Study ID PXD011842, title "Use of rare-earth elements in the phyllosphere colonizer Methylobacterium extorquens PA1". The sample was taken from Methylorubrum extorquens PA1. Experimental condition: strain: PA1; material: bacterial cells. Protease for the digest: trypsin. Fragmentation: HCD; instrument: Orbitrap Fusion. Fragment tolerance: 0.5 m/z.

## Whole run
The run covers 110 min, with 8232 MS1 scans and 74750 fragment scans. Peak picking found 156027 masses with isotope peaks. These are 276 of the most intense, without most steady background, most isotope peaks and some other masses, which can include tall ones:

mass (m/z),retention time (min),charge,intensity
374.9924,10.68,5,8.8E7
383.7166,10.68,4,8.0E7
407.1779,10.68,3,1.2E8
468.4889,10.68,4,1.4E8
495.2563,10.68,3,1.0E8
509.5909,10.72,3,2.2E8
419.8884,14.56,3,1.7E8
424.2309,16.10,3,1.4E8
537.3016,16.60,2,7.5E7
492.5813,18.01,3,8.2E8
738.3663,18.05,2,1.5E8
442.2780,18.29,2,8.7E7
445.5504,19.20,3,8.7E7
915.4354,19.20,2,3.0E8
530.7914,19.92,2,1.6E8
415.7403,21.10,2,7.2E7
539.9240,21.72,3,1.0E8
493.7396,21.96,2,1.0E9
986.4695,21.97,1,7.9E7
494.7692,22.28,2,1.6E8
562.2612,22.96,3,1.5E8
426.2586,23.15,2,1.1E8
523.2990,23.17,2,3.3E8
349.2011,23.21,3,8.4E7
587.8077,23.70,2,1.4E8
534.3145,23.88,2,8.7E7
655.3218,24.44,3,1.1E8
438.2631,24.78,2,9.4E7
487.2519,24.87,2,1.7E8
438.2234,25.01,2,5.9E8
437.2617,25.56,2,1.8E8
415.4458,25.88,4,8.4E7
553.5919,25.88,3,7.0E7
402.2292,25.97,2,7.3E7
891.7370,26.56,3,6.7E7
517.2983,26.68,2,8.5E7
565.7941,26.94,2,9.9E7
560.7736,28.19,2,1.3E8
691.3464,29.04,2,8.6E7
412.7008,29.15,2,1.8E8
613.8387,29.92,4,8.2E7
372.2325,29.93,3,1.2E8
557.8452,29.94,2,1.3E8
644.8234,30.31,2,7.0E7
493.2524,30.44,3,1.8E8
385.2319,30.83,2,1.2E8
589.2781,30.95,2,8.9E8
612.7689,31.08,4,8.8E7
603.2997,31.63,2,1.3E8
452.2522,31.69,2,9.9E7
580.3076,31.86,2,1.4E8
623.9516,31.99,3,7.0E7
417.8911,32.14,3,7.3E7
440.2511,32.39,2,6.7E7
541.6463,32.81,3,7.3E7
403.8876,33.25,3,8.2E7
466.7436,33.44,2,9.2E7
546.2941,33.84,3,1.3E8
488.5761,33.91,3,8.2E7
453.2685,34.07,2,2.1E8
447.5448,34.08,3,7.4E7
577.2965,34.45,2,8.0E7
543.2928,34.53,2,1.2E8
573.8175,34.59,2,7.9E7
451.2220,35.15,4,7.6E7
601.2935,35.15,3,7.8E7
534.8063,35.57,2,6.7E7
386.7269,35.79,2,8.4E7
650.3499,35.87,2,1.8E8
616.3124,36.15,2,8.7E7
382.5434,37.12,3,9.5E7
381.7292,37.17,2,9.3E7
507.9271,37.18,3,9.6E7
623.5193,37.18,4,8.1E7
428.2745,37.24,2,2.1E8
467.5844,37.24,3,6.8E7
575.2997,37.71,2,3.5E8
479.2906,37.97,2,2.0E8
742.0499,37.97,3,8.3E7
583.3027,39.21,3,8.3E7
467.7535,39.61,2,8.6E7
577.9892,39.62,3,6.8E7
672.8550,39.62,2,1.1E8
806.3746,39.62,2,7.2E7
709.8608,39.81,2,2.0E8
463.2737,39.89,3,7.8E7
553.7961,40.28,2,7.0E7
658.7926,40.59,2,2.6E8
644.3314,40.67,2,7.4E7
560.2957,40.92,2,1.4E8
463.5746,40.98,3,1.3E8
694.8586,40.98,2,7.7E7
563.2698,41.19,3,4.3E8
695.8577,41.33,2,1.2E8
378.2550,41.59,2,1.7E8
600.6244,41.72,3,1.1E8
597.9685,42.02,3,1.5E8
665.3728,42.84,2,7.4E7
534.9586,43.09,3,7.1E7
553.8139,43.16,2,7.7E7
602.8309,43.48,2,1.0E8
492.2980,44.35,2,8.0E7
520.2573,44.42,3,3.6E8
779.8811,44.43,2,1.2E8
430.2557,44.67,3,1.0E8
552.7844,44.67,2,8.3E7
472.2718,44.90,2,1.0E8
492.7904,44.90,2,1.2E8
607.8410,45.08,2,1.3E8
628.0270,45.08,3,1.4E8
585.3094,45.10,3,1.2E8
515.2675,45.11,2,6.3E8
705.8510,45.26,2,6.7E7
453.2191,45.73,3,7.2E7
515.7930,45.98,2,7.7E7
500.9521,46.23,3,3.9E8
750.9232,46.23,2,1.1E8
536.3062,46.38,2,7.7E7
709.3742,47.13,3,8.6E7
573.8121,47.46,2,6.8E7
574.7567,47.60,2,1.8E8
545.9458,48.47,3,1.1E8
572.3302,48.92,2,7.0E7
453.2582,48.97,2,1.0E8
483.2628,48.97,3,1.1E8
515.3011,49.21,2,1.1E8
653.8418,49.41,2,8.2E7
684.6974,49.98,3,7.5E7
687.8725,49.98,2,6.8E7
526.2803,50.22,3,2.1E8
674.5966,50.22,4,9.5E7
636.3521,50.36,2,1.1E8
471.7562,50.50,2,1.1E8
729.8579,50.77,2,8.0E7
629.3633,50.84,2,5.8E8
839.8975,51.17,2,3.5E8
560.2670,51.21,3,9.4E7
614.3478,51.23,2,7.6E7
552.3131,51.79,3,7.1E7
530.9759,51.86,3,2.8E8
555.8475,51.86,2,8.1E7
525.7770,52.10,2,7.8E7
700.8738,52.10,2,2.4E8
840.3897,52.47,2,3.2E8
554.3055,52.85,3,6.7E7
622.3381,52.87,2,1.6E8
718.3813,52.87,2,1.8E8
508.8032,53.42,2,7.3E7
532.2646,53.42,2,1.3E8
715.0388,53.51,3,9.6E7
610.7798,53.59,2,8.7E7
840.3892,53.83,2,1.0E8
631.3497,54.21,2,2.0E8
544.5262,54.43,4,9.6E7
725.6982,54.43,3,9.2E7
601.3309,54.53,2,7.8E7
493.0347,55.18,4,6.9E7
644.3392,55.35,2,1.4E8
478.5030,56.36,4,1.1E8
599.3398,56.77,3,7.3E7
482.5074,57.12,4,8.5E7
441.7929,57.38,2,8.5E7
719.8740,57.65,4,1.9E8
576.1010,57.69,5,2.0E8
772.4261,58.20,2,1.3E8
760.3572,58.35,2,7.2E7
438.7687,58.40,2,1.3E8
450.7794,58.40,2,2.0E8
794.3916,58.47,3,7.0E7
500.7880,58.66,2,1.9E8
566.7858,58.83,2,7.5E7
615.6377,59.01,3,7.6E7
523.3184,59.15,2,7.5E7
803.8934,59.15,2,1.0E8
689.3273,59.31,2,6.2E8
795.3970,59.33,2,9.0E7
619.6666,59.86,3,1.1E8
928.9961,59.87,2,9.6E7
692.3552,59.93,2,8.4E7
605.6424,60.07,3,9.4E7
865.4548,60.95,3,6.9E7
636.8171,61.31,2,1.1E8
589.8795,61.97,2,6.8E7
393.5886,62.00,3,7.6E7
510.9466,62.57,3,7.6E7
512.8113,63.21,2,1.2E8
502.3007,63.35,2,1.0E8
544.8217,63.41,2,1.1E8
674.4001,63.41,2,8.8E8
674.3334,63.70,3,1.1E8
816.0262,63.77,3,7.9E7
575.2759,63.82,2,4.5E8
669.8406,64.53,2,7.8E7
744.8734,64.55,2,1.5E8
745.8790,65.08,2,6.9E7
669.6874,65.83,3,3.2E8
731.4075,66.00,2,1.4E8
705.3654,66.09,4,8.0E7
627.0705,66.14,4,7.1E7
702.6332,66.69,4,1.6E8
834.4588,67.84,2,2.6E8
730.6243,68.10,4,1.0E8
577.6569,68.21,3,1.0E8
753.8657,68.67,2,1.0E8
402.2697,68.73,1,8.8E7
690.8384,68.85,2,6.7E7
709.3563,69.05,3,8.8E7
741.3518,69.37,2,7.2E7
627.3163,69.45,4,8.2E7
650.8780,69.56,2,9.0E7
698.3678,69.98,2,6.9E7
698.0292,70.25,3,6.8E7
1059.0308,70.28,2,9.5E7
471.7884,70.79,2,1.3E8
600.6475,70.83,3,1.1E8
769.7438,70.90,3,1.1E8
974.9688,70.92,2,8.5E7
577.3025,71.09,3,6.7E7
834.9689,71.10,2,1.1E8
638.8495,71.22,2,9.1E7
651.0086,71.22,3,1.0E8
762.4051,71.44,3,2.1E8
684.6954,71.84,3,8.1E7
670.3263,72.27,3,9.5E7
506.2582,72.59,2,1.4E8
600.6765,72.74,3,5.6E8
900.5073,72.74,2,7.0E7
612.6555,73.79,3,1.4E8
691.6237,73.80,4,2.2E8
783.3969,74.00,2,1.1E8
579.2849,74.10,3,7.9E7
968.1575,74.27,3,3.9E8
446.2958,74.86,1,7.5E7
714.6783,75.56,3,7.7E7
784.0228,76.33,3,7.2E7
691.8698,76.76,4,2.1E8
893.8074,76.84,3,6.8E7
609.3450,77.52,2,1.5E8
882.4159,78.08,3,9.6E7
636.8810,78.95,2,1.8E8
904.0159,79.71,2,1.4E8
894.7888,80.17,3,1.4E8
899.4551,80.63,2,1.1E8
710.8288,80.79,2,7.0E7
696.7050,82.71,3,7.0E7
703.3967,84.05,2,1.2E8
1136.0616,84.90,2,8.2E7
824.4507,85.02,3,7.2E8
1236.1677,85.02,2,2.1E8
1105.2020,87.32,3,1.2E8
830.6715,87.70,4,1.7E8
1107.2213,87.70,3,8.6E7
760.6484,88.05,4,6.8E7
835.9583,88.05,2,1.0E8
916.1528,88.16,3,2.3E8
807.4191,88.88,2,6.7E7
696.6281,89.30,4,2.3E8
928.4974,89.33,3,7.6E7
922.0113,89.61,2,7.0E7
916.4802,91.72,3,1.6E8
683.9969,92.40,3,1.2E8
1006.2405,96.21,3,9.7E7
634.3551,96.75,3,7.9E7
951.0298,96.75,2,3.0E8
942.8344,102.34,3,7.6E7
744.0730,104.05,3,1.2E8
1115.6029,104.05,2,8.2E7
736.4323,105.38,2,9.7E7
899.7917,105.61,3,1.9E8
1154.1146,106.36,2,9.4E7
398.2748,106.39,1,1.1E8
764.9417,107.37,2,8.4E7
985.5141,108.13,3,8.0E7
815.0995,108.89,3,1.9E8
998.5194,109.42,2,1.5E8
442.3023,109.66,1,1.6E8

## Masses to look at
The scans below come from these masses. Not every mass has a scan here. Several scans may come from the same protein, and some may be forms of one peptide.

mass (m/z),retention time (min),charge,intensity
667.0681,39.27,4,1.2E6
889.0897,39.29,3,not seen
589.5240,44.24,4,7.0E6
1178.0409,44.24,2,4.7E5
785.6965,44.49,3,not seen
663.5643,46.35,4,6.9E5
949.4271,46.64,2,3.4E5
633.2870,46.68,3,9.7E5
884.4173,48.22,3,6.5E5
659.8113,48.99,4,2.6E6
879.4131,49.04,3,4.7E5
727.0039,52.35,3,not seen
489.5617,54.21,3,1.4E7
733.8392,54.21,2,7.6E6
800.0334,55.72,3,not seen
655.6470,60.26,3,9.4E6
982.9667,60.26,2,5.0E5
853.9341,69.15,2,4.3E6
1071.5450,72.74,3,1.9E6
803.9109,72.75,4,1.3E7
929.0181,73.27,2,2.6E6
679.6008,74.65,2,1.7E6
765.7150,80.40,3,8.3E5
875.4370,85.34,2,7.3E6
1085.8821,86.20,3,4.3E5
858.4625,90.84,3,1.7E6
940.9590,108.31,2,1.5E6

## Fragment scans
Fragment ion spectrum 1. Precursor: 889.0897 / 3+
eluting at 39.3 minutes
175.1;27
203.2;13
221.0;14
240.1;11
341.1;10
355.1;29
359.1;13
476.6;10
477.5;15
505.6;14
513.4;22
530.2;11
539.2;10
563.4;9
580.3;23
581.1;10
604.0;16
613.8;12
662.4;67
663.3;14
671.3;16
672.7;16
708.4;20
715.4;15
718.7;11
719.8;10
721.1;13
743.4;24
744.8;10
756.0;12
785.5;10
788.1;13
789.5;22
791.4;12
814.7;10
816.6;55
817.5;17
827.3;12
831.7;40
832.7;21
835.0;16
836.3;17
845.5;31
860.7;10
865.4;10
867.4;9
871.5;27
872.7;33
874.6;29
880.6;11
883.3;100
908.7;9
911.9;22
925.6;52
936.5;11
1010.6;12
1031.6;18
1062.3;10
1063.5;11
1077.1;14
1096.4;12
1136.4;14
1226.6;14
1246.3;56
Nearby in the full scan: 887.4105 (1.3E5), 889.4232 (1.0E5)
Peak assignments: 175.1 is y1 +R; 816.6 is y7; 477.5 is y8 2+ +H; 1010.6 is y9 +G; 1226.6 is y11 +SE; 613.8 is y11 2+; 865.4 is y16 2+; 1077.1 is y19 2+ +YLF; 718.7 is y19 3+; 513.4 is b4; 789.5 is b6 +YL; 936.5 is b7 +F; 671.3 is b11 2+; 925.6 is b16 2+; 1031.6 is b18 2+ +PD; 1246.3 is b22 2+; 883.3 is precursor-H2O 3+; 817.5 is y7 isotope
Best hit: [Carbamidomethyl]-PRSDYLFTSESVSEGHPDKVSDR
Reliability: 50%
Runners-up: none

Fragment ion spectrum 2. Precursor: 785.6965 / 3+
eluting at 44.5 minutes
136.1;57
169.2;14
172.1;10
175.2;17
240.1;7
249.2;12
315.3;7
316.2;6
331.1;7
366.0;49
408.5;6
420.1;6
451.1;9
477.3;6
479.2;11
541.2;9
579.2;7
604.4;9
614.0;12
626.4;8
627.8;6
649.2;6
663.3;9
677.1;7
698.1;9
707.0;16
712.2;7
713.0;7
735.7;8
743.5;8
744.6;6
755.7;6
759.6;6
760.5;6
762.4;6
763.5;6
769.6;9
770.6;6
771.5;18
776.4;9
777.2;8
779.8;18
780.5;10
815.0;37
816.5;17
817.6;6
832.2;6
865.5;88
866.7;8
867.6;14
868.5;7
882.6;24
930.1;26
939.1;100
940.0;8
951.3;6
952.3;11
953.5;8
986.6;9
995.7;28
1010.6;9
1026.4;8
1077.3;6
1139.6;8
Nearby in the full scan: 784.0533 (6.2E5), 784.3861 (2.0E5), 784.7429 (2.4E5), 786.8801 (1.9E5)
Peak assignments: 175.2 is y1 +R; 604.4 is y5; 816.5 is y7 +PD; 477.3 is y8 2+ +H; 1010.6 is y9 +G; 1139.6 is y10 +E; 614.0 is y11 2+ +S; 663.3 is y12 2+ +V; 707.0 is y13 2+ +S; 771.5 is y14 2+ +E; 815.0 is y15 2+ +S; 865.5 is y16 2+ +T; 939.1 is y17 2+ +F; 995.7 is y18 2+ +L; 1077.3 is y19 2+ +Y; 366.0 is b3 +SDY; 479.2 is b4 +L; 626.4 is b5 +F; 698.1 is y13-H2O 2+; 930.1 is y17-H2O 2+; 986.6 is y18-H2O 2+; 867.6 is b16-H2O 2+; 779.8 is precursor-H2O 3+; 136.1 is immonium Y; 817.6 is y7 isotope
Best hit: SDYLFTSESVSEGHPDKVSDR
Reliability: 99%
Runners-up: none

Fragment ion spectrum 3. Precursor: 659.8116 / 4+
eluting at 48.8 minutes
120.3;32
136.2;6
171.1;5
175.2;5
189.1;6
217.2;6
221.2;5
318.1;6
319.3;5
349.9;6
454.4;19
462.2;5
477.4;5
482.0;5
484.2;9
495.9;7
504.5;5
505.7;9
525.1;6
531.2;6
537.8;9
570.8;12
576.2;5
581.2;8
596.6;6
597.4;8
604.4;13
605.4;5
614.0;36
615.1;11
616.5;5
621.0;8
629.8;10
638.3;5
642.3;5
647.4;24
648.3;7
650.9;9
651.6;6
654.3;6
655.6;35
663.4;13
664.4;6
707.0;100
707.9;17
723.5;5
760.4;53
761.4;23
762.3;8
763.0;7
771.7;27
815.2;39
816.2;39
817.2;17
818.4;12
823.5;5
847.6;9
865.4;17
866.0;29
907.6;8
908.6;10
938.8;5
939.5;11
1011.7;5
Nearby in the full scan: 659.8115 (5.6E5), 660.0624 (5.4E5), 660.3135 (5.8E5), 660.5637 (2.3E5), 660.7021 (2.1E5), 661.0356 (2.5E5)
Relative to scan 2, the neutral mass is about 281.15 Da heavier. Recurring here: that scan's y5, y8 2+, y11 2+, y12 2+, y13 2+, y14 2+, y15 2+ and y16 2+. Shifted by that mass: that scan's b3 to 647.4 (b5 here), b4 to 760.4 (b6 here), b5 to 907.6 (b7 here).
Peak assignments: 175.2 is y1 +R; 604.4 is y5; 477.4 is y8 2+ +HPD; 505.7 is y9 2+ +G; 614.0 is y11 2+ +SE; 663.4 is y12 2+ +V; 707.0 is y13 2+ +S; 771.7 is y14 2+ +E; 815.2 is y15 2+ +S; 865.4 is y16 2+ +T; 484.2 is b4; 647.4 is b5 +Y; 760.4 is b6 +L; 907.6 is b7 +F; 454.4 is b7 2+; 655.6 is precursor-H2O 4+; 120.3 is immonium F; 136.2 is immonium Y; 605.4 is y5 isotope; 648.3 is b5 isotope; 761.4 is b6 isotope
Best hit: [Formyl]-PRSDYLFTSESVSEGHPDKVSDR
Reliability: 75%
Runners-up: none

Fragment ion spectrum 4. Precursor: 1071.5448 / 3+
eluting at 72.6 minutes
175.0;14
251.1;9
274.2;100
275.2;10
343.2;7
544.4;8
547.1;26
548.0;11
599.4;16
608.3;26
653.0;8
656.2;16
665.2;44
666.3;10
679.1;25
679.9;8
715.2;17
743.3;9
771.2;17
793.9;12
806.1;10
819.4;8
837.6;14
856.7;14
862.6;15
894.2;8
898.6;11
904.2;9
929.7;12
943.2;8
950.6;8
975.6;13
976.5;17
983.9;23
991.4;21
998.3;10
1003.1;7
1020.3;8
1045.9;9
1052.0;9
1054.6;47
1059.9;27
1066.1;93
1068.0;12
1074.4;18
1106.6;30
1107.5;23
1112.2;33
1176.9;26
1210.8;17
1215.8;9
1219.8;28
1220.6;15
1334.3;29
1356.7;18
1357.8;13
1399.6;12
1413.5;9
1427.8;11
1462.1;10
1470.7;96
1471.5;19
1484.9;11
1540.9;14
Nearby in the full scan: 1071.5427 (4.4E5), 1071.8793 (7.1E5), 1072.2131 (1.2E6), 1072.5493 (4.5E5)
Peak assignments: 175.0 is y1 +R; 274.2 is y2 +V; 547.1 is y5 +SAD; 862.6 is y8 +SLD; 991.4 is y9 +E; 1106.6 is y10 +D; 1356.7 is y12 +HL; 679.1 is y12 2+; 1484.9 is y13 +Q; 943.2 is y17 2+; 819.4 is y22 3+; 1215.8 is b11; 608.3 is b11 2+; 665.2 is b12 2+ +I; 1427.8 is b13 +V; 1540.9 is b14 +L; 771.2 is b14 2+; 1054.6 is b19 2+; 1210.8 is b22-H2O 2+; 743.3 is y20 3+ or y13 2+; 1219.8 is y11 or b22 2+; 548.0 is y5 isotope; 1107.5 is y10 isotope; 1357.8 is y12 isotope
Best hit: YANGRPVEVTQIVLSTQHLDESLDSADVR
Reliability: 99%
Runners-up: none

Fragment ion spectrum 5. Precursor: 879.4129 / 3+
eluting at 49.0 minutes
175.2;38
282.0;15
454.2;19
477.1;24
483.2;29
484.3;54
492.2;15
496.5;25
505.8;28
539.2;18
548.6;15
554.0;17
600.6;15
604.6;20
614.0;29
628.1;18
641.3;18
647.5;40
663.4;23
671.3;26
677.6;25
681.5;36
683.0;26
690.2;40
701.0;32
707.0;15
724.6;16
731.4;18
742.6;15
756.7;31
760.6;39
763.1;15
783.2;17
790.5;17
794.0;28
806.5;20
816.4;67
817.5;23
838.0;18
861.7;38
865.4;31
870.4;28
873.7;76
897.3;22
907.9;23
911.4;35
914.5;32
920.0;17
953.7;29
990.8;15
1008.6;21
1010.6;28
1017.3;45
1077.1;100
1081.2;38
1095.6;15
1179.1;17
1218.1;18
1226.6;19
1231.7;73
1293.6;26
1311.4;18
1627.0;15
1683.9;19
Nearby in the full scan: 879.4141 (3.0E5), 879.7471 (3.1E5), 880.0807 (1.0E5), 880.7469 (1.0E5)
Compared with scan 2, this peptide measures about 281.15 Da heavier. Recurring here: scan 2's y1, y7, y9, y11 2+, y12 2+, y13 2+, y16 2+ and y19 2+.
Peak assignments: 175.2 is y1 +R; 816.4 is y7; 1010.6 is y9 +GH; 505.8 is y9 2+; 1226.6 is y11 +SE; 614.0 is y11 2+; 663.4 is y12 2+ +V; 707.0 is y13 2+ +S; 865.4 is y16 2+ +TSE; 1077.1 is y19 2+ +YLF; 756.7 is y20 3+ +D; 838.0 is y22 3+ +RS; 484.3 is b4; 454.2 is b7 2+ +YLF; 1008.6 is b8 +T; 1095.6 is b9 +S; 548.6 is b9 2+; 1683.9 is b15; 911.4 is b16 2+ +H; 1017.3 is b18 2+ +PD; 1081.2 is b19 2+ +K; 783.2 is b21 3+ +VS; 1231.7 is b22 2+ +D; 647.5 is b11-H2O 2+ or b5; 873.7 is precursor-H2O 3+; 817.5 is y7 isotope
Best hit: [Formyl]-PRSDYLFTSESVSEGHPDKVSDR
Reliability: 65%
Runners-up: none

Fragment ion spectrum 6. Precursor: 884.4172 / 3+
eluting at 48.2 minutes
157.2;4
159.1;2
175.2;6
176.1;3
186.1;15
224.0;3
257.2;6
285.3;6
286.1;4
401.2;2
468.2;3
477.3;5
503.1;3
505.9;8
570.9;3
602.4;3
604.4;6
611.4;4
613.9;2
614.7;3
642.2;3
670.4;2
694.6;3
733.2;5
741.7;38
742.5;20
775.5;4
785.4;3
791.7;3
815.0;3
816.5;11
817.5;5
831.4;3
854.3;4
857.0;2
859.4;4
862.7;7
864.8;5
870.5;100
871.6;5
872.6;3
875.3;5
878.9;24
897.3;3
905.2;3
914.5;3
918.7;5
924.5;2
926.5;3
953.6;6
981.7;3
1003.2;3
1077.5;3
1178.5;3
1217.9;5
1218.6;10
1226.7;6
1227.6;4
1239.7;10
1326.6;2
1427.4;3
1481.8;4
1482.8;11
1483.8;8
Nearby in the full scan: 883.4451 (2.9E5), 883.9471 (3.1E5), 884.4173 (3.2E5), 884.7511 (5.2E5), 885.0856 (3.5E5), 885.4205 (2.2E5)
Compared with scan 2, this peptide measures about 296.16 Da heavier. Shared peaks include scan 2's y1, y5, y7, y11 2+ and y15 2+. Shifted by that mass: that scan's b4 to 775.5 (b6 here).
Peak assignments: 175.2 is y1 +R; 604.4 is y5; 816.5 is y7 +PD; 953.6 is y8 +H; 505.9 is y9 2+ +G; 1226.7 is y11 +SE; 613.9 is y11 2+; 815.0 is y15 2+; 775.5 is b6; 1239.7 is b10; 1326.6 is b11 +S; 918.7 is b16 2+; 157.2 is y1-H2O; 817.5 is y7 isotope; 1227.6 is y11 isotope
Best hit: [Carbamyl]-PRSDYLFTSESVSEGHPDKVSDR
Reliability: 55%
Runners-up: none

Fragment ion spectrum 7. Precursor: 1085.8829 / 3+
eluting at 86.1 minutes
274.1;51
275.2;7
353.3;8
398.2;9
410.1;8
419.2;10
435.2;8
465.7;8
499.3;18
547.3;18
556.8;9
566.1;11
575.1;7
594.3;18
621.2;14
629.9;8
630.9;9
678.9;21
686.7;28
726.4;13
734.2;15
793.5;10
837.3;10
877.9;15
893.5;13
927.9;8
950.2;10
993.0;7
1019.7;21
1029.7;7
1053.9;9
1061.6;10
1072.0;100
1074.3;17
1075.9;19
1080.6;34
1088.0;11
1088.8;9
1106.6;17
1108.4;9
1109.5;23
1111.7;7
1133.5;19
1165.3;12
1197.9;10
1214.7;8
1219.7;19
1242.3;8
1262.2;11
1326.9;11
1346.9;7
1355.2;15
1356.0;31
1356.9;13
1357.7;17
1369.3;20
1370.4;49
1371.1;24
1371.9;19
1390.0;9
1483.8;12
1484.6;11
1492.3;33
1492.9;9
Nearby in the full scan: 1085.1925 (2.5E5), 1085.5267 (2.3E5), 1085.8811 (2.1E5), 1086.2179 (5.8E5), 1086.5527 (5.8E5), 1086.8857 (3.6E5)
Relative to scan 4, this peptide measures about 43.01 Da heavier. Shared peaks include that scan's y2, y5 and y10. Moved by the same mass, divided by the ion's charge: scan 4's b11 2+ to 629.9, b12 2+ to 686.7, b19 2+ to 1075.9.
Peak assignments: 274.1 is y2 +VR; 547.3 is y5 +SAD; 1106.6 is y10; 1219.7 is y11 +L; 793.5 is y14 2+ +TQH; 837.3 is y15 2+ +S; 893.5 is y16 2+ +L; 465.7 is b8 2+; 1029.7 is b9 +V; 566.1 is b10 2+ +T; 629.9 is b11 2+ +Q; 686.7 is b12 2+ +I; 1075.9 is b19 2+; 1133.5 is b20 2+ +D; 1197.9 is b21 2+ +E; 1355.2 is b24 2+ +SLD; 1390.0 is b25-H2O 2+
Best hit: [Carbamyl]-YANGRPVEVTQIVLSTQHLDESLDSADVR
Reliability: 60%
Runners-up: none

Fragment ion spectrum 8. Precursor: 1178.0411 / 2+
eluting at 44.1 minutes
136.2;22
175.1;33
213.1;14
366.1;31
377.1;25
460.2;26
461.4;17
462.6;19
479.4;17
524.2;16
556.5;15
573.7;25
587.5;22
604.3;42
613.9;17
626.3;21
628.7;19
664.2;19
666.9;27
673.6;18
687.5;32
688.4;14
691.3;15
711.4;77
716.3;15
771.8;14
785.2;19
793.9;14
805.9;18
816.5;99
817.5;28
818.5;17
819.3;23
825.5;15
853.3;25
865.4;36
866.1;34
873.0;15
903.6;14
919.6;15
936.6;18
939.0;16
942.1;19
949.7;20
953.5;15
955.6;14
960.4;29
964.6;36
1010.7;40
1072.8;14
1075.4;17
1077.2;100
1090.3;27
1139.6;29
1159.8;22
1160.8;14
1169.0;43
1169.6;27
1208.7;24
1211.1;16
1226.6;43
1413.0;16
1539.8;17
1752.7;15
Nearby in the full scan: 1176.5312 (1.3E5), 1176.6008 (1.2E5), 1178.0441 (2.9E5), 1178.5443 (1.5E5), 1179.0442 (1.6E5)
Same neutral mass as scan 2, at another charge and at about the same time. The peaks in common include that scan's y7, y9, y10, y11 2+, y14 2+, y16 2+, y17 2+ and y19 2+.
Peak assignments: 377.1 is y3 +SDR; 604.3 is y5 +KV; 816.5 is y7 +PD; 953.5 is y8 +H; 1010.7 is y9 +G; 1139.6 is y10 +E; 1226.6 is y11 +S; 613.9 is y11 2+; 771.8 is y14 2+ +ESV; 865.4 is y16 2+ +TS; 939.0 is y17 2+ +F; 1077.2 is y19 2+ +YL; 366.1 is b3 +SDY; 479.4 is b4 +L; 626.3 is b5 +F; 1539.8 is b14; 175.1 is y1 or a2; 1169.0 is precursor-H2O 2+; 136.2 is immonium Y; 817.5 is y7 isotope
Best hit: SDYLFTSESVSEGHPDKVSDR
Reliability: 99%
Runners-up: none

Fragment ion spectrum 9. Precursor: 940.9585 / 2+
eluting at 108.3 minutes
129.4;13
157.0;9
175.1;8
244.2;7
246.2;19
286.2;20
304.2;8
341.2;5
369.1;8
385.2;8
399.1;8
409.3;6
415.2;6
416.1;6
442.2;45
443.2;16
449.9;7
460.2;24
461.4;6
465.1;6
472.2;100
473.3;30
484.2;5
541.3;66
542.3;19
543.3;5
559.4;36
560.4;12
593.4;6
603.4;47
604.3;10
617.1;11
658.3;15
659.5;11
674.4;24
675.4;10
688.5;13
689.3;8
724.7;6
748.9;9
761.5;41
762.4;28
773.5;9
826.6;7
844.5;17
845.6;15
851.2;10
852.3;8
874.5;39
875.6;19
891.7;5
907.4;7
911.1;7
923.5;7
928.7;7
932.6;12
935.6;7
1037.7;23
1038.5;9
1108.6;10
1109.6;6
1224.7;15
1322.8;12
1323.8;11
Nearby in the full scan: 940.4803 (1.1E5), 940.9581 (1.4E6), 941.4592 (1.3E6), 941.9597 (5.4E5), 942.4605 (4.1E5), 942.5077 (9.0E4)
Peak assignments: 175.1 is y1 +R; 246.2 is y2 +A; 472.2 is y4 +PE; 603.4 is y5 +M; 674.4 is y6 +A; 761.5 is y7 +S; 874.5 is y8 +L; 1037.7 is y9 +Y; 1108.6 is y10 +A; 1322.8 is y12 +VD; 244.2 is b2 +[Carbamyl]-IS; 460.2 is b4 +DT; 559.4 is b5 +V; 658.3 is b6 +V; 773.5 is b7 +D; 844.5 is b8 +A; 341.2 is b3-H2O; 442.2 is b4-H2O; 541.3 is b5-H2O; 443.2 is b4-H2O isotope; 461.4 is b4 isotope; 473.3 is y4 isotope; 542.3 is b5-H2O isotope; 560.4 is b5 isotope; 604.3 is y5 isotope; 675.4 is y6 isotope; 875.6 is y8 isotope; 1038.5 is y9 isotope; 1109.6 is y10 isotope; 1323.8 is y12 isotope
Best hit: [Carbamyl]-ISDTVVDAYLSAMPEAR
Reliability: 90%
Runners-up: none

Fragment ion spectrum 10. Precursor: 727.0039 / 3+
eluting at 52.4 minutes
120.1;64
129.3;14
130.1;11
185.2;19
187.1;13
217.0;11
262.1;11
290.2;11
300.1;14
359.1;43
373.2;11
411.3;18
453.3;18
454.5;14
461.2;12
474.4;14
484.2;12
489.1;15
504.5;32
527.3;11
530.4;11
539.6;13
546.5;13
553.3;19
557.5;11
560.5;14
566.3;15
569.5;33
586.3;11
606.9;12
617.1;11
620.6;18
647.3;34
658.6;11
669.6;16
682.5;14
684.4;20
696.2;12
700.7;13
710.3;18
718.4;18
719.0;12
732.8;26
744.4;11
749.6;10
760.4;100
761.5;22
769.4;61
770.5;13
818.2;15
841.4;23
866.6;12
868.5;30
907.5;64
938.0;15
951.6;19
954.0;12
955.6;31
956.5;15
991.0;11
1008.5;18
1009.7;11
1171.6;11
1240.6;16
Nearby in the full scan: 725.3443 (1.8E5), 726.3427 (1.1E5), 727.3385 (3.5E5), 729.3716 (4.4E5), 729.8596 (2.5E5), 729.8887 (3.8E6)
Peak assignments: 262.1 is y2 +DK; 359.1 is y3 +P; 553.3 is y5 +GH; 682.5 is y6 +E; 769.4 is y7 +S; 868.5 is y8 +V; 955.6 is y9 +S; 1171.6 is y11 +SE; 586.3 is y11 2+; 710.3 is y13 2+ +FT; 566.3 is y15 3+ +YL; 185.2 is b3 2+ +[Formyl]-PRS; 484.2 is b4 +D; 647.3 is b5 +Y; 760.4 is b6 +L; 907.5 is b7 +F; 1008.5 is b8 +T; 749.6 is b13 2+; 120.1 is immonium F; 761.5 is b6 isotope; 770.5 is y7 isotope; 956.5 is y9 isotope; 1009.7 is b8 isotope
Best hit: [Formyl]-PRSDYLFTSESVSEGHPDK
Reliability: 75%
Runners-up: none

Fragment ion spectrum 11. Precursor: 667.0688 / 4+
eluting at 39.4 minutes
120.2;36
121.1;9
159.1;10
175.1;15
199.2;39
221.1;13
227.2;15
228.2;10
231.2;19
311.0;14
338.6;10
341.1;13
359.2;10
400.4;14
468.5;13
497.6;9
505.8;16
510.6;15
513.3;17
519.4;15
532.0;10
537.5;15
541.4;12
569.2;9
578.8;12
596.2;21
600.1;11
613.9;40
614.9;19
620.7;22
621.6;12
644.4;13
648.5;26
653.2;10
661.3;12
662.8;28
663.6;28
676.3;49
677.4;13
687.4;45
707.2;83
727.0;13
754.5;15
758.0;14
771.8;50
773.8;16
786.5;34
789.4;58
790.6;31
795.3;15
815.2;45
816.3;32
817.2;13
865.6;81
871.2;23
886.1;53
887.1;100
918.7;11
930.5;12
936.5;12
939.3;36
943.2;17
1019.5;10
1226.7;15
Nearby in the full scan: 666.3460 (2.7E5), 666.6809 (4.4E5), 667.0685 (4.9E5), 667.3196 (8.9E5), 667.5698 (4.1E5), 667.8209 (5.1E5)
Relative to scan 2, this peptide measures about 310.18 Da heavier. The peaks in common include scan 2's y1, y11 2+, y13 2+, y14 2+, y15 2+, y16 2+ and y17 2+. Moved by the same mass: that scan's b3 to 676.3 (b5 here), b4 to 789.4 (b6 here), b5 to 936.5 (b7 here).
Peak assignments: 175.1 is y1 +R; 505.8 is y9 2+; 1226.7 is y11 +SE; 613.9 is y11 2+; 707.2 is y13 2+ +SV; 771.8 is y14 2+ +E; 815.2 is y15 2+ +S; 865.6 is y16 2+ +T; 939.3 is y17 2+ +F; 311.0 is b2 +[Carbamidomethyl]-PR; 513.3 is b4 +SD; 676.3 is b5 +Y; 789.4 is b6 +L; 936.5 is b7 +F; 519.4 is b8 2+ +T; 359.2 is y3-H2O; 1019.5 is b8-H2O; 120.2 is immonium F; 677.4 is b5 isotope; 790.6 is b6 isotope
Best hit: [Carbamidomethyl]-PRSDYLFTSESVSEGHPDKVSDR
Reliability: 60%
Runners-up: none

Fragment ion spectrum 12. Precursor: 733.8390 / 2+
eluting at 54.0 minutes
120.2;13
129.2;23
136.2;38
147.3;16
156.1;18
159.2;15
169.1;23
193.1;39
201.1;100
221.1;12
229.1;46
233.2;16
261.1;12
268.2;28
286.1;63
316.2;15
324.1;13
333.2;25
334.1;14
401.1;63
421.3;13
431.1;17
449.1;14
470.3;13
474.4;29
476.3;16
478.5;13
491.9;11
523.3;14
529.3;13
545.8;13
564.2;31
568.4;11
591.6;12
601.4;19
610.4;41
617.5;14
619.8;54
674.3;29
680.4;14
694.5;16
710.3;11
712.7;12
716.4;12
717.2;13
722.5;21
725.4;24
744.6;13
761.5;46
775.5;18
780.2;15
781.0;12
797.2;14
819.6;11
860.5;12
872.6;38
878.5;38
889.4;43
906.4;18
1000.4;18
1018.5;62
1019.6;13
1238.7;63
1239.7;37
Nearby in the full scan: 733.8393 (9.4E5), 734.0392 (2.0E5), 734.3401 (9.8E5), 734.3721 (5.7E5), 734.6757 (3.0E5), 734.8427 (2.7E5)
Peak assignments: 147.3 is y1 +K; 333.2 is y2 +W; 470.3 is y3 +H; 674.3 is y5 +GF; 761.5 is y6 +S; 889.4 is y7 +Q; 1018.5 is y8 +E; 1238.7 is y10 +GY; 619.8 is y10 2+; 229.1 is b2 +DI; 286.1 is b3 +G; 449.1 is b4 +Y; 316.2 is y2-NH3; 1000.4 is y8-H2O; 268.2 is b3-H2O; 201.1 is a2; 421.3 is a4; 120.2 is immonium F; 136.2 is immonium Y; 159.2 is immonium W; 1019.6 is y8 isotope; 1239.7 is y10 isotope
Best hit: DIGYEQSGFHWK
Reliability: 99%
Runners-up: none

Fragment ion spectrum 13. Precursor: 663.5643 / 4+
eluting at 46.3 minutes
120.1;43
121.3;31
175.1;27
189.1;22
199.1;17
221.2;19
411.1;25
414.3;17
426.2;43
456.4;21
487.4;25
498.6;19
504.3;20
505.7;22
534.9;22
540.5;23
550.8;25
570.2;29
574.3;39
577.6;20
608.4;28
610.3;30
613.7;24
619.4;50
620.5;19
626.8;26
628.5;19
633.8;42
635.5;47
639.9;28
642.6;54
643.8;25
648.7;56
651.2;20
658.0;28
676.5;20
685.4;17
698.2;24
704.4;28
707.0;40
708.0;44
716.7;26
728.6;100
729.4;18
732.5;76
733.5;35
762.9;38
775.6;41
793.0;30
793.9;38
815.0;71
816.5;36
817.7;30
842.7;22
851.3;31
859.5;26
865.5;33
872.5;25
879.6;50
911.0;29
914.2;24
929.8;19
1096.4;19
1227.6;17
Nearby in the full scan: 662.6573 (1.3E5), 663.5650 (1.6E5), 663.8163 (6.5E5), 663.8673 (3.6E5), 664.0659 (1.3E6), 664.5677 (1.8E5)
Peak assignments: none
Best hit: unidentified

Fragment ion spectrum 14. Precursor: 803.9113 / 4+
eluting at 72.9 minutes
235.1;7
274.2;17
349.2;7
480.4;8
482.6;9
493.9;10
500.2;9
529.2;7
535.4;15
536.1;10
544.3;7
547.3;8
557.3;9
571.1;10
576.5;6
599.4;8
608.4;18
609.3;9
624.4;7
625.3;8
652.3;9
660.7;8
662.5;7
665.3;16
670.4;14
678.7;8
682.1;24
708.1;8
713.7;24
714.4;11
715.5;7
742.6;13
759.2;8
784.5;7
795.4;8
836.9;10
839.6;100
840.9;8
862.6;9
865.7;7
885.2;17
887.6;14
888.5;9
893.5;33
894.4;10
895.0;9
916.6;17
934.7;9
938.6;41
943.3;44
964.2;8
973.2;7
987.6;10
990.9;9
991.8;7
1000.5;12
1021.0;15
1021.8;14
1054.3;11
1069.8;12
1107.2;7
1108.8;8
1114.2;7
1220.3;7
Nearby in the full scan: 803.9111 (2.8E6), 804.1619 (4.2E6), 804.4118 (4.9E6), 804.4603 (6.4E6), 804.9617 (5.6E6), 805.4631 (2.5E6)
The same neutral mass as scan 4, at another charge and at about the same time. Shared peaks include scan 4's b11 2+, b19 2+, y2, y5, y8 and y17 2+.
Peak assignments: 274.2 is y2 +VR; 547.3 is y5 +SAD; 662.5 is y6 +D; 862.6 is y8 +SL; 836.9 is y15 2+; 893.5 is y16 2+ +L; 943.3 is y17 2+ +V; 1114.2 is y20 2+ +TQI; 235.1 is b2 +YA; 349.2 is b3 +N; 493.9 is b9 2+; 608.4 is b11 2+ +TQ; 714.4 is b13 2+ +IV; 1054.3 is b19 2+
Best hit: YANGRPVEVTQIVLSTQHLDESLDSADVR
Reliability: 99%
Runners-up: none

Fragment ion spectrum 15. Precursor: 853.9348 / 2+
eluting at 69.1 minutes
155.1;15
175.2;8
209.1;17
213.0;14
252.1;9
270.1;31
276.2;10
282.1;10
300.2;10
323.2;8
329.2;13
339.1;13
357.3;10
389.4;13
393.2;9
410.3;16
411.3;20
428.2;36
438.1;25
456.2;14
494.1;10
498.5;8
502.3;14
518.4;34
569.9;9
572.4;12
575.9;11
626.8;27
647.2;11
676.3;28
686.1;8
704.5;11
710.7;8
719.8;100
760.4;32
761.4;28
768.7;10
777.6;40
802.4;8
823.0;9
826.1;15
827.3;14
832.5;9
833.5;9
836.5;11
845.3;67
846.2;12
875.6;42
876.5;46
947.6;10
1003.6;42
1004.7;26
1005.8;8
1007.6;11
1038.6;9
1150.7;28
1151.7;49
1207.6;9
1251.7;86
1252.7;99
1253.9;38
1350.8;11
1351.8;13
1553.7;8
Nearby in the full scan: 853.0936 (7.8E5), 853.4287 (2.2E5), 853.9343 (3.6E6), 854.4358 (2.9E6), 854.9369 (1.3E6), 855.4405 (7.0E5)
Peak assignments: 175.2 is y1 +R; 276.2 is y2 +T; 389.4 is y3 +L; 518.4 is y4 +E; 760.4 is y6 +LE; 875.6 is y7 +D; 1003.6 is y8 +K; 502.3 is y8 2+; 1150.7 is y9 +F; 575.9 is y9 2+; 1251.7 is y10 +T; 1350.8 is y11 +V; 719.8 is y12 2+ +S; 155.1 is b2 +GP; 270.1 is b3 +D; 357.3 is b4 +S; 456.2 is b5 +V; 704.5 is b7 +TF; 832.5 is b8 +K; 947.6 is b9 +D; 252.1 is b3-H2O; 339.1 is b4-H2O; 329.2 is a4; 438.1 is b5-H2O or y7 2+; 676.3 is a7 or y11 2+; 845.3 is precursor-H2O 2+; 1004.7 is y8 isotope
Best hit: GPDSVTFKDLEELTR
Reliability: 99%
Runners-up: none

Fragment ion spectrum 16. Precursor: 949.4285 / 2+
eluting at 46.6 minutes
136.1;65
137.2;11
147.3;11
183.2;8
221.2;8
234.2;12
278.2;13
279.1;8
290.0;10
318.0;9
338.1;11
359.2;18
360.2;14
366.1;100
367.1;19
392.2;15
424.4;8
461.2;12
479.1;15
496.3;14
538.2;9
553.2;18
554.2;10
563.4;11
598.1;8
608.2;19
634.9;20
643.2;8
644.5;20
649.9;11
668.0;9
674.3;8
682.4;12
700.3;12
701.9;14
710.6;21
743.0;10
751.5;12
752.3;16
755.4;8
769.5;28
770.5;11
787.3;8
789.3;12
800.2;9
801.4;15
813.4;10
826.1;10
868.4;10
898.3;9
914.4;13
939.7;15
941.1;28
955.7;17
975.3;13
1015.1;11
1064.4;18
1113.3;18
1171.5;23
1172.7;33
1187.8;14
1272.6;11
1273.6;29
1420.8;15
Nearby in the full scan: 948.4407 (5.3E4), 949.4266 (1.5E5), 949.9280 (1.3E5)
Compared with scan 8, the neutral mass is about 457.23 Da lighter. Recurring here: scan 8's b3 and b4. Shifted by that mass: that scan's y5 to 147.3 (y1 here), y7 to 359.2 (y3 here), y8 to 496.3 (y4 here), y9 to 553.2 (y5 here), y10 to 682.4 (y6 here).
Peak assignments: 147.3 is y1 +K; 359.2 is y3 +PD; 496.3 is y4 +H; 553.2 is y5 +G; 682.4 is y6 +E; 769.5 is y7 +S; 868.4 is y8 +V; 955.7 is y9 +S; 1171.5 is y11 +SE; 1272.6 is y12 +T; 710.6 is y13 2+ +F; 366.1 is b3 +SDY; 479.1 is b4 +L; 752.3 is y7-NH3; 461.2 is b4-H2O; 608.2 is b5-H2O; 338.1 is a3; 136.1 is immonium Y; 367.1 is b3 isotope; 770.5 is y7 isotope
Best hit: SDYLFTSESVSEGHPDK
Reliability: 99%
Runners-up: none

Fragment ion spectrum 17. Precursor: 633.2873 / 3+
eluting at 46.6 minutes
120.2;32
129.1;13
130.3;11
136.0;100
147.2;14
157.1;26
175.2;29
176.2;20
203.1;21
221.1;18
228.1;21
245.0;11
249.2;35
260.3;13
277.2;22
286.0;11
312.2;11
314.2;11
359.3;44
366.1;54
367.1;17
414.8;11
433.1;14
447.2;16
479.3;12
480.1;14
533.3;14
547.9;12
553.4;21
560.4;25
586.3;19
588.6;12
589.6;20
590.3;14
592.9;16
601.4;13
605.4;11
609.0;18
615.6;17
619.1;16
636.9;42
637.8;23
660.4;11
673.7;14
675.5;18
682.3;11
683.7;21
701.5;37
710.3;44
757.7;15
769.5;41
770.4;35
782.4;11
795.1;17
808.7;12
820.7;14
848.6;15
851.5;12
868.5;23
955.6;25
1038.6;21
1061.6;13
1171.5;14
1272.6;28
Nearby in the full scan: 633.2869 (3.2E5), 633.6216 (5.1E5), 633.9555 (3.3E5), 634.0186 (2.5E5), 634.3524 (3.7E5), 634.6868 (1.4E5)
The same neutral mass as scan 16, at another charge and at about the same time. The peaks in common include that scan's y5, y6, y7, y8, y9, y11, y12 and y13 2+.
Peak assignments: 147.2 is y1 +K; 359.3 is y3 +PD; 553.4 is y5 +GH; 277.2 is y5 2+; 682.3 is y6 +E; 769.5 is y7 +S; 868.5 is y8 +V; 955.6 is y9 +S; 1171.5 is y11 +SE; 586.3 is y11 2+; 1272.6 is y12 +T; 636.9 is y12 2+; 710.3 is y13 2+ +F; 848.6 is y15 2+ +YL; 203.1 is b2 +SD; 366.1 is b3 +Y; 479.3 is b4 +L; 609.0 is b11 2+; 673.7 is b12 2+ +E; 129.1 is y1-H2O; 175.2 is a2; 701.5 is y13-H2O 2+ or b13 2+; 120.2 is immonium F; 136.0 is immonium Y; 367.1 is b3 isotope
Best hit: SDYLFTSESVSEGHPDK
Reliability: 99%
Runners-up: none

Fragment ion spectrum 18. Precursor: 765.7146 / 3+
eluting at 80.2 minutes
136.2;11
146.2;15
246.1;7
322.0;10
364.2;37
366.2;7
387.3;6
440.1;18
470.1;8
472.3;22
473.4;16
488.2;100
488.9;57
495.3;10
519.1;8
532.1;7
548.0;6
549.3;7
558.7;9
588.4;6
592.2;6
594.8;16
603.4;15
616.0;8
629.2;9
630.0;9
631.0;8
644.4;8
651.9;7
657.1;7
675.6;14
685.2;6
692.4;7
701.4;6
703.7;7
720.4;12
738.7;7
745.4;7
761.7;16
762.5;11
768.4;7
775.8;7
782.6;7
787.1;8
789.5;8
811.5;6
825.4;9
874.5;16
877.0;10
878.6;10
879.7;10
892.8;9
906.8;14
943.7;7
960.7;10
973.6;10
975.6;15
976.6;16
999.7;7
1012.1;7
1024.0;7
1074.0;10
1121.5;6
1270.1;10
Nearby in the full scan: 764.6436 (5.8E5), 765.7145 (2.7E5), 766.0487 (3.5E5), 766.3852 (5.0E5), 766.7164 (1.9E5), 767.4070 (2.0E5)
Against scan 9, the neutral mass is about 414.22 Da heavier. The peaks in common include that scan's y4 and y5. Moved by the same mass: that scan's b5 to 973.6 (b9 here).
Peak assignments: 472.3 is y4; 603.4 is y5 +M; 387.3 is b7 2+; 973.6 is b9 +TV; 630.0 is b12 2+ +VDA; 811.5 is b15 2+ +YLS; 874.5 is y8 or b8; 136.2 is immonium Y
Best hit: VSDRISDTVVDAYLSAMPEAR
Reliability: 99%
Runners-up: none

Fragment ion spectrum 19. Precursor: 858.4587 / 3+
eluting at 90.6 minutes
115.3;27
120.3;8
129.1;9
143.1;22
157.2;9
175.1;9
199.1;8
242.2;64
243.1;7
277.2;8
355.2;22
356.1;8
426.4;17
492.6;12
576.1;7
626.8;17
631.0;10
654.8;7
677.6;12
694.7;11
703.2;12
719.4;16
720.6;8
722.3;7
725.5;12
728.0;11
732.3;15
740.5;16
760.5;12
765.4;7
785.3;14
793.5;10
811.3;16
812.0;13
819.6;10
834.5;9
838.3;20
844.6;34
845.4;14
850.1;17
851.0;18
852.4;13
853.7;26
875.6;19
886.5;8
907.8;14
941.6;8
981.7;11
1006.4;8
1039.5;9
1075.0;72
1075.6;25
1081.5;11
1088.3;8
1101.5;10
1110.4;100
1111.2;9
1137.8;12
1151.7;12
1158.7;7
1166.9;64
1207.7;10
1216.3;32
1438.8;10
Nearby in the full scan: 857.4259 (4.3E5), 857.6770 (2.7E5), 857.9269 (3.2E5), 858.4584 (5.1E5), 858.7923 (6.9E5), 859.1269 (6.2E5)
Compared with scan 15, the neutral mass is about 866.50 Da heavier. The peaks in common include scan 15's y1, y6, y7, y9 2+ and y12 2+.
Peak assignments: 175.1 is y1 +R; 760.5 is y6; 875.6 is y7 +D; 576.1 is y9 2+ +FK; 719.4 is y12 2+ +SVT; 981.7 is y17 2+; 654.8 is y17 3+; 1075.0 is y19 2+ +GE; 1110.4 is y20 2+ +A; 740.5 is y20 3+; 1166.9 is y21 2+ +I; 1216.3 is y22 2+ +V; 811.3 is y22 3+; 143.1 is b1 +[Carbamyl]-V; 242.2 is b2 +V; 355.2 is b3 +I; 426.4 is b4 +A; 850.1 is b16 2+; 907.8 is b17 2+ +D; 157.2 is y1-H2O; 852.4 is precursor-H2O 3+; 120.3 is immonium F
Best hit: [Carbamyl]-VVIAGEVRGPDSVTFKDLEELTR
Reliability: 90%
Runners-up: none

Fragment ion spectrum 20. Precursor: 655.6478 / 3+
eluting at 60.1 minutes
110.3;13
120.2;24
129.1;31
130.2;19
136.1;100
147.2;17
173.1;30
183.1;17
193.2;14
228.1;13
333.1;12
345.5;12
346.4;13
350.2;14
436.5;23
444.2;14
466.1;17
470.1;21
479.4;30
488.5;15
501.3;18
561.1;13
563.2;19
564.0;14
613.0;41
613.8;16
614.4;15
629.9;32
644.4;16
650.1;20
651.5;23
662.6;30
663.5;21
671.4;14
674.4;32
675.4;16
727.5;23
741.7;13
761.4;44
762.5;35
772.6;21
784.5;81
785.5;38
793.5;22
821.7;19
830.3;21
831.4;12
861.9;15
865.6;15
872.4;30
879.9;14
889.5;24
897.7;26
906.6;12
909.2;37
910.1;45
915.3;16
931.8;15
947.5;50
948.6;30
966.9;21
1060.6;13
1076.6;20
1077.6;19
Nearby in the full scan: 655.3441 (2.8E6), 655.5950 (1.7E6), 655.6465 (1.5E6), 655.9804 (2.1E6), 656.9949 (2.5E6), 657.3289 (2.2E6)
Compared with scan 12, the neutral mass is about 498.26 Da heavier. Recurring here: that scan's y1, y2, y5, y6 and y7. Shifted by that mass: scan 12's b2 to 727.5 (b6 here), b3 to 784.5 (b7 here), b4 to 947.5 (b8 here).
Peak assignments: 147.2 is y1 +K; 333.1 is y2 +W; 674.4 is y5 +GFH; 761.4 is y6 +S; 889.5 is y7 +Q; 173.1 is b1 +[Carbamyl]-E; 614.4 is b5; 727.5 is b6 +I; 784.5 is b7 +G; 947.5 is b8 +Y; 1076.6 is b9 +E; 910.1 is b15 2+; 129.1 is y1-H2O; 872.4 is y7-NH3; 110.3 is immonium H; 120.2 is immonium F; 136.1 is immonium Y; 675.4 is y5 isotope; 785.5 is b7 isotope; 948.6 is b8 isotope
Best hit: [Carbamyl]-EAVRDIGYEQSGFHWK
Reliability: 75%
Runners-up: none

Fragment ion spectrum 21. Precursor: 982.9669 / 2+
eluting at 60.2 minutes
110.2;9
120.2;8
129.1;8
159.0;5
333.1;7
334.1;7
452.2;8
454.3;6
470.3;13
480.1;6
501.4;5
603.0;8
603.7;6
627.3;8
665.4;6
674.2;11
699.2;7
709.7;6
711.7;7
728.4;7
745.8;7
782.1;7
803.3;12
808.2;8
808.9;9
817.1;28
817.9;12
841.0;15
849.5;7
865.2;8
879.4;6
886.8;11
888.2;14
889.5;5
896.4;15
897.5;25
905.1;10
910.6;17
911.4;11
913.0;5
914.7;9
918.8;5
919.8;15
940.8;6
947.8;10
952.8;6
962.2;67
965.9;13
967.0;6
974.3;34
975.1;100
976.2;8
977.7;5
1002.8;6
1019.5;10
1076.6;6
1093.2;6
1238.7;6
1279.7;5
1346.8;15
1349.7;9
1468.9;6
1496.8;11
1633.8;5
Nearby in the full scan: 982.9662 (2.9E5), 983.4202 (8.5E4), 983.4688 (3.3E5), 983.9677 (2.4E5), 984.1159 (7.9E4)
Peak assignments: none
Best hit: no peptide assigned

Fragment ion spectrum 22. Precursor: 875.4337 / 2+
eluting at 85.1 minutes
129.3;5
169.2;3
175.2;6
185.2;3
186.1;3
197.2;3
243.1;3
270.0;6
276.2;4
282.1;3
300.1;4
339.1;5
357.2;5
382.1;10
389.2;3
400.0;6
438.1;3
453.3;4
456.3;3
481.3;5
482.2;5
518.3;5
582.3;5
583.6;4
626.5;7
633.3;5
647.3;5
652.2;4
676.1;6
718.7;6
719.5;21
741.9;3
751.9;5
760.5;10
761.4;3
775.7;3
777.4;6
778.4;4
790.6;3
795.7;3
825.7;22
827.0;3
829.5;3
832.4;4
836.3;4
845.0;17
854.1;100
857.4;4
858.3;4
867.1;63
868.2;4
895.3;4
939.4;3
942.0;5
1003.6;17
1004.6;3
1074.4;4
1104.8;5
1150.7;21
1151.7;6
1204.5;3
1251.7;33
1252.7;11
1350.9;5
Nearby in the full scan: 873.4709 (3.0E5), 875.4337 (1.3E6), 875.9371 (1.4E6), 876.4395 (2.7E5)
Relative to scan 15, the neutral mass is about 43.00 Da heavier. Shared peaks include scan 15's y3, y4, y6, y8, y9, y10, y11 and y12 2+.
Peak assignments: 175.2 is y1 +R; 276.2 is y2 +T; 389.2 is y3 +L; 518.3 is y4 +E; 647.3 is y5 +E; 760.5 is y6 +L; 1003.6 is y8 +KD; 1150.7 is y9 +F; 1251.7 is y10 +T; 626.5 is y10 2+; 1350.9 is y11 +V; 676.1 is y11 2+; 719.5 is y12 2+ +S; 825.7 is y14 2+ +PD; 382.1 is b4-H2O; 481.3 is b5-H2O; 582.3 is b6-H2O; 761.4 is y6 isotope; 1004.6 is y8 isotope; 1151.7 is y9 isotope; 1252.7 is y10 isotope
Best hit: [Carbamyl]-GPDSVTFKDLEELTR
Reliability: 85%
Runners-up: none

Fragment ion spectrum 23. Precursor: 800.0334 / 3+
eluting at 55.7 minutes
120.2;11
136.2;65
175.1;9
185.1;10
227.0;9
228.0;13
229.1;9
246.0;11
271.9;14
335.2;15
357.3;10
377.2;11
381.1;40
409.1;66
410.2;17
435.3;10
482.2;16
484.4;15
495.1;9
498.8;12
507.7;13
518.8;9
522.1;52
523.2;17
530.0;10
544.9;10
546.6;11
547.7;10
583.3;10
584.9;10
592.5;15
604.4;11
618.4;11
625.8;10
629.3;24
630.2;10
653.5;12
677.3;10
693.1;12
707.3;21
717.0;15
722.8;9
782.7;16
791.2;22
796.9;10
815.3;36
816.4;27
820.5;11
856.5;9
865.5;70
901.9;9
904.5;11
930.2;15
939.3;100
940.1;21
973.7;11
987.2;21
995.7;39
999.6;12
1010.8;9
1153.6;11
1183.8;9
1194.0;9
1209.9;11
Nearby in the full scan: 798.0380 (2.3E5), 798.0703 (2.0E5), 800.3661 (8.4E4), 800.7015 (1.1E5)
Compared with scan 2, this peptide measures about 43.01 Da heavier. Recurring here: scan 2's y1, y5, y15 2+, y16 2+, y17 2+ and y18 2+. Shifted by that mass: scan 2's b3 to 409.1, b4 to 522.1.
Peak assignments: 175.1 is y1 +R; 377.2 is y3 +SD; 604.4 is y5 +KV; 815.3 is y15 2+; 865.5 is y16 2+ +T; 939.3 is y17 2+ +F; 995.7 is y18 2+ +L; 246.0 is b2 +[Carbamyl]-SD; 409.1 is b3 +Y; 522.1 is b4 +L; 228.0 is b2-H2O; 381.1 is a3; 120.2 is immonium F; 136.2 is immonium Y; 410.2 is b3 isotope; 523.2 is b4 isotope
Best hit: [Carbamyl]-SDYLFTSESVSEGHPDKVSDR
Reliability: 90%
Runners-up: none

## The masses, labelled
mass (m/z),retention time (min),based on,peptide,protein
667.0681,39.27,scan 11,[Carbamidomethyl]-PRSDYLFTSESVSEGHPDKVSDR (uncertain),"metK, if the peptide is right"
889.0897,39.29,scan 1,[Carbamidomethyl]-PRSDYLFTSESVSEGHPDKVSDR (uncertain),"metK, if the peptide is right"
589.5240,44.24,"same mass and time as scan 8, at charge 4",SDYLFTSESVSEGHPDKVSDR,metK
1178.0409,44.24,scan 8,SDYLFTSESVSEGHPDKVSDR,metK
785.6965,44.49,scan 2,SDYLFTSESVSEGHPDKVSDR,metK
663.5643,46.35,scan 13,unlabelled,-
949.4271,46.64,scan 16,SDYLFTSESVSEGHPDK,metK
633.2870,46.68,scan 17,SDYLFTSESVSEGHPDK,metK
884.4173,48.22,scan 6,[Carbamyl]-PRSDYLFTSESVSEGHPDKVSDR (uncertain),"metK, if the peptide is right"
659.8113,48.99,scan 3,[Formyl]-PRSDYLFTSESVSEGHPDKVSDR (uncertain),"metK, if the peptide is right"
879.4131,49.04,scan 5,[Formyl]-PRSDYLFTSESVSEGHPDKVSDR (uncertain),"metK, if the peptide is right"
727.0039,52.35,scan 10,[Formyl]-PRSDYLFTSESVSEGHPDK (uncertain),"metK, if the peptide is right"
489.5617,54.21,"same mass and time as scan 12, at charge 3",DIGYEQSGFHWK,metK
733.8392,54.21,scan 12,DIGYEQSGFHWK,metK
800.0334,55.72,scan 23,[Carbamyl]-SDYLFTSESVSEGHPDKVSDR,metK
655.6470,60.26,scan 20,[Carbamyl]-EAVRDIGYEQSGFHWK (uncertain),"metK, if the peptide is right"
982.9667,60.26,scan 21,unlabelled,-
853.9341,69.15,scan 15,GPDSVTFKDLEELTR,metK
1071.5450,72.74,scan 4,YANGRPVEVTQIVLSTQHLDESLDSADVR,metK
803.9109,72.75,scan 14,YANGRPVEVTQIVLSTQHLDESLDSADVR,metK
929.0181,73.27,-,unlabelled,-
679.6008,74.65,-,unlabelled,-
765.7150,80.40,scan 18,VSDRISDTVVDAYLSAMPEAR,metK
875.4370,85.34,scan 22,[Carbamyl]-GPDSVTFKDLEELTR,metK
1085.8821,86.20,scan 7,[Carbamyl]-YANGRPVEVTQIVLSTQHLDESLDSADVR (uncertain),"metK, if the peptide is right"
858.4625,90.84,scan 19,[Carbamyl]-VVIAGEVRGPDSVTFKDLEELTR,metK
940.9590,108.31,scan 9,[Carbamyl]-ISDTVVDAYLSAMPEAR,metK

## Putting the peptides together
- Scans 2, 4, 8, 9, 12, 14, 15, 16, 17, 18, 19, 22 and 23: 8 peptides of S-adenosylmethionine synthase (metK, A9W731, Methylorubrum extorquens). These scans cover residues 4-41, 53-75, 80-91 and 178-206 of its 391 residues. Scans 1, 3, 5, 6, 7, 10, 11 and 20 may belong here too.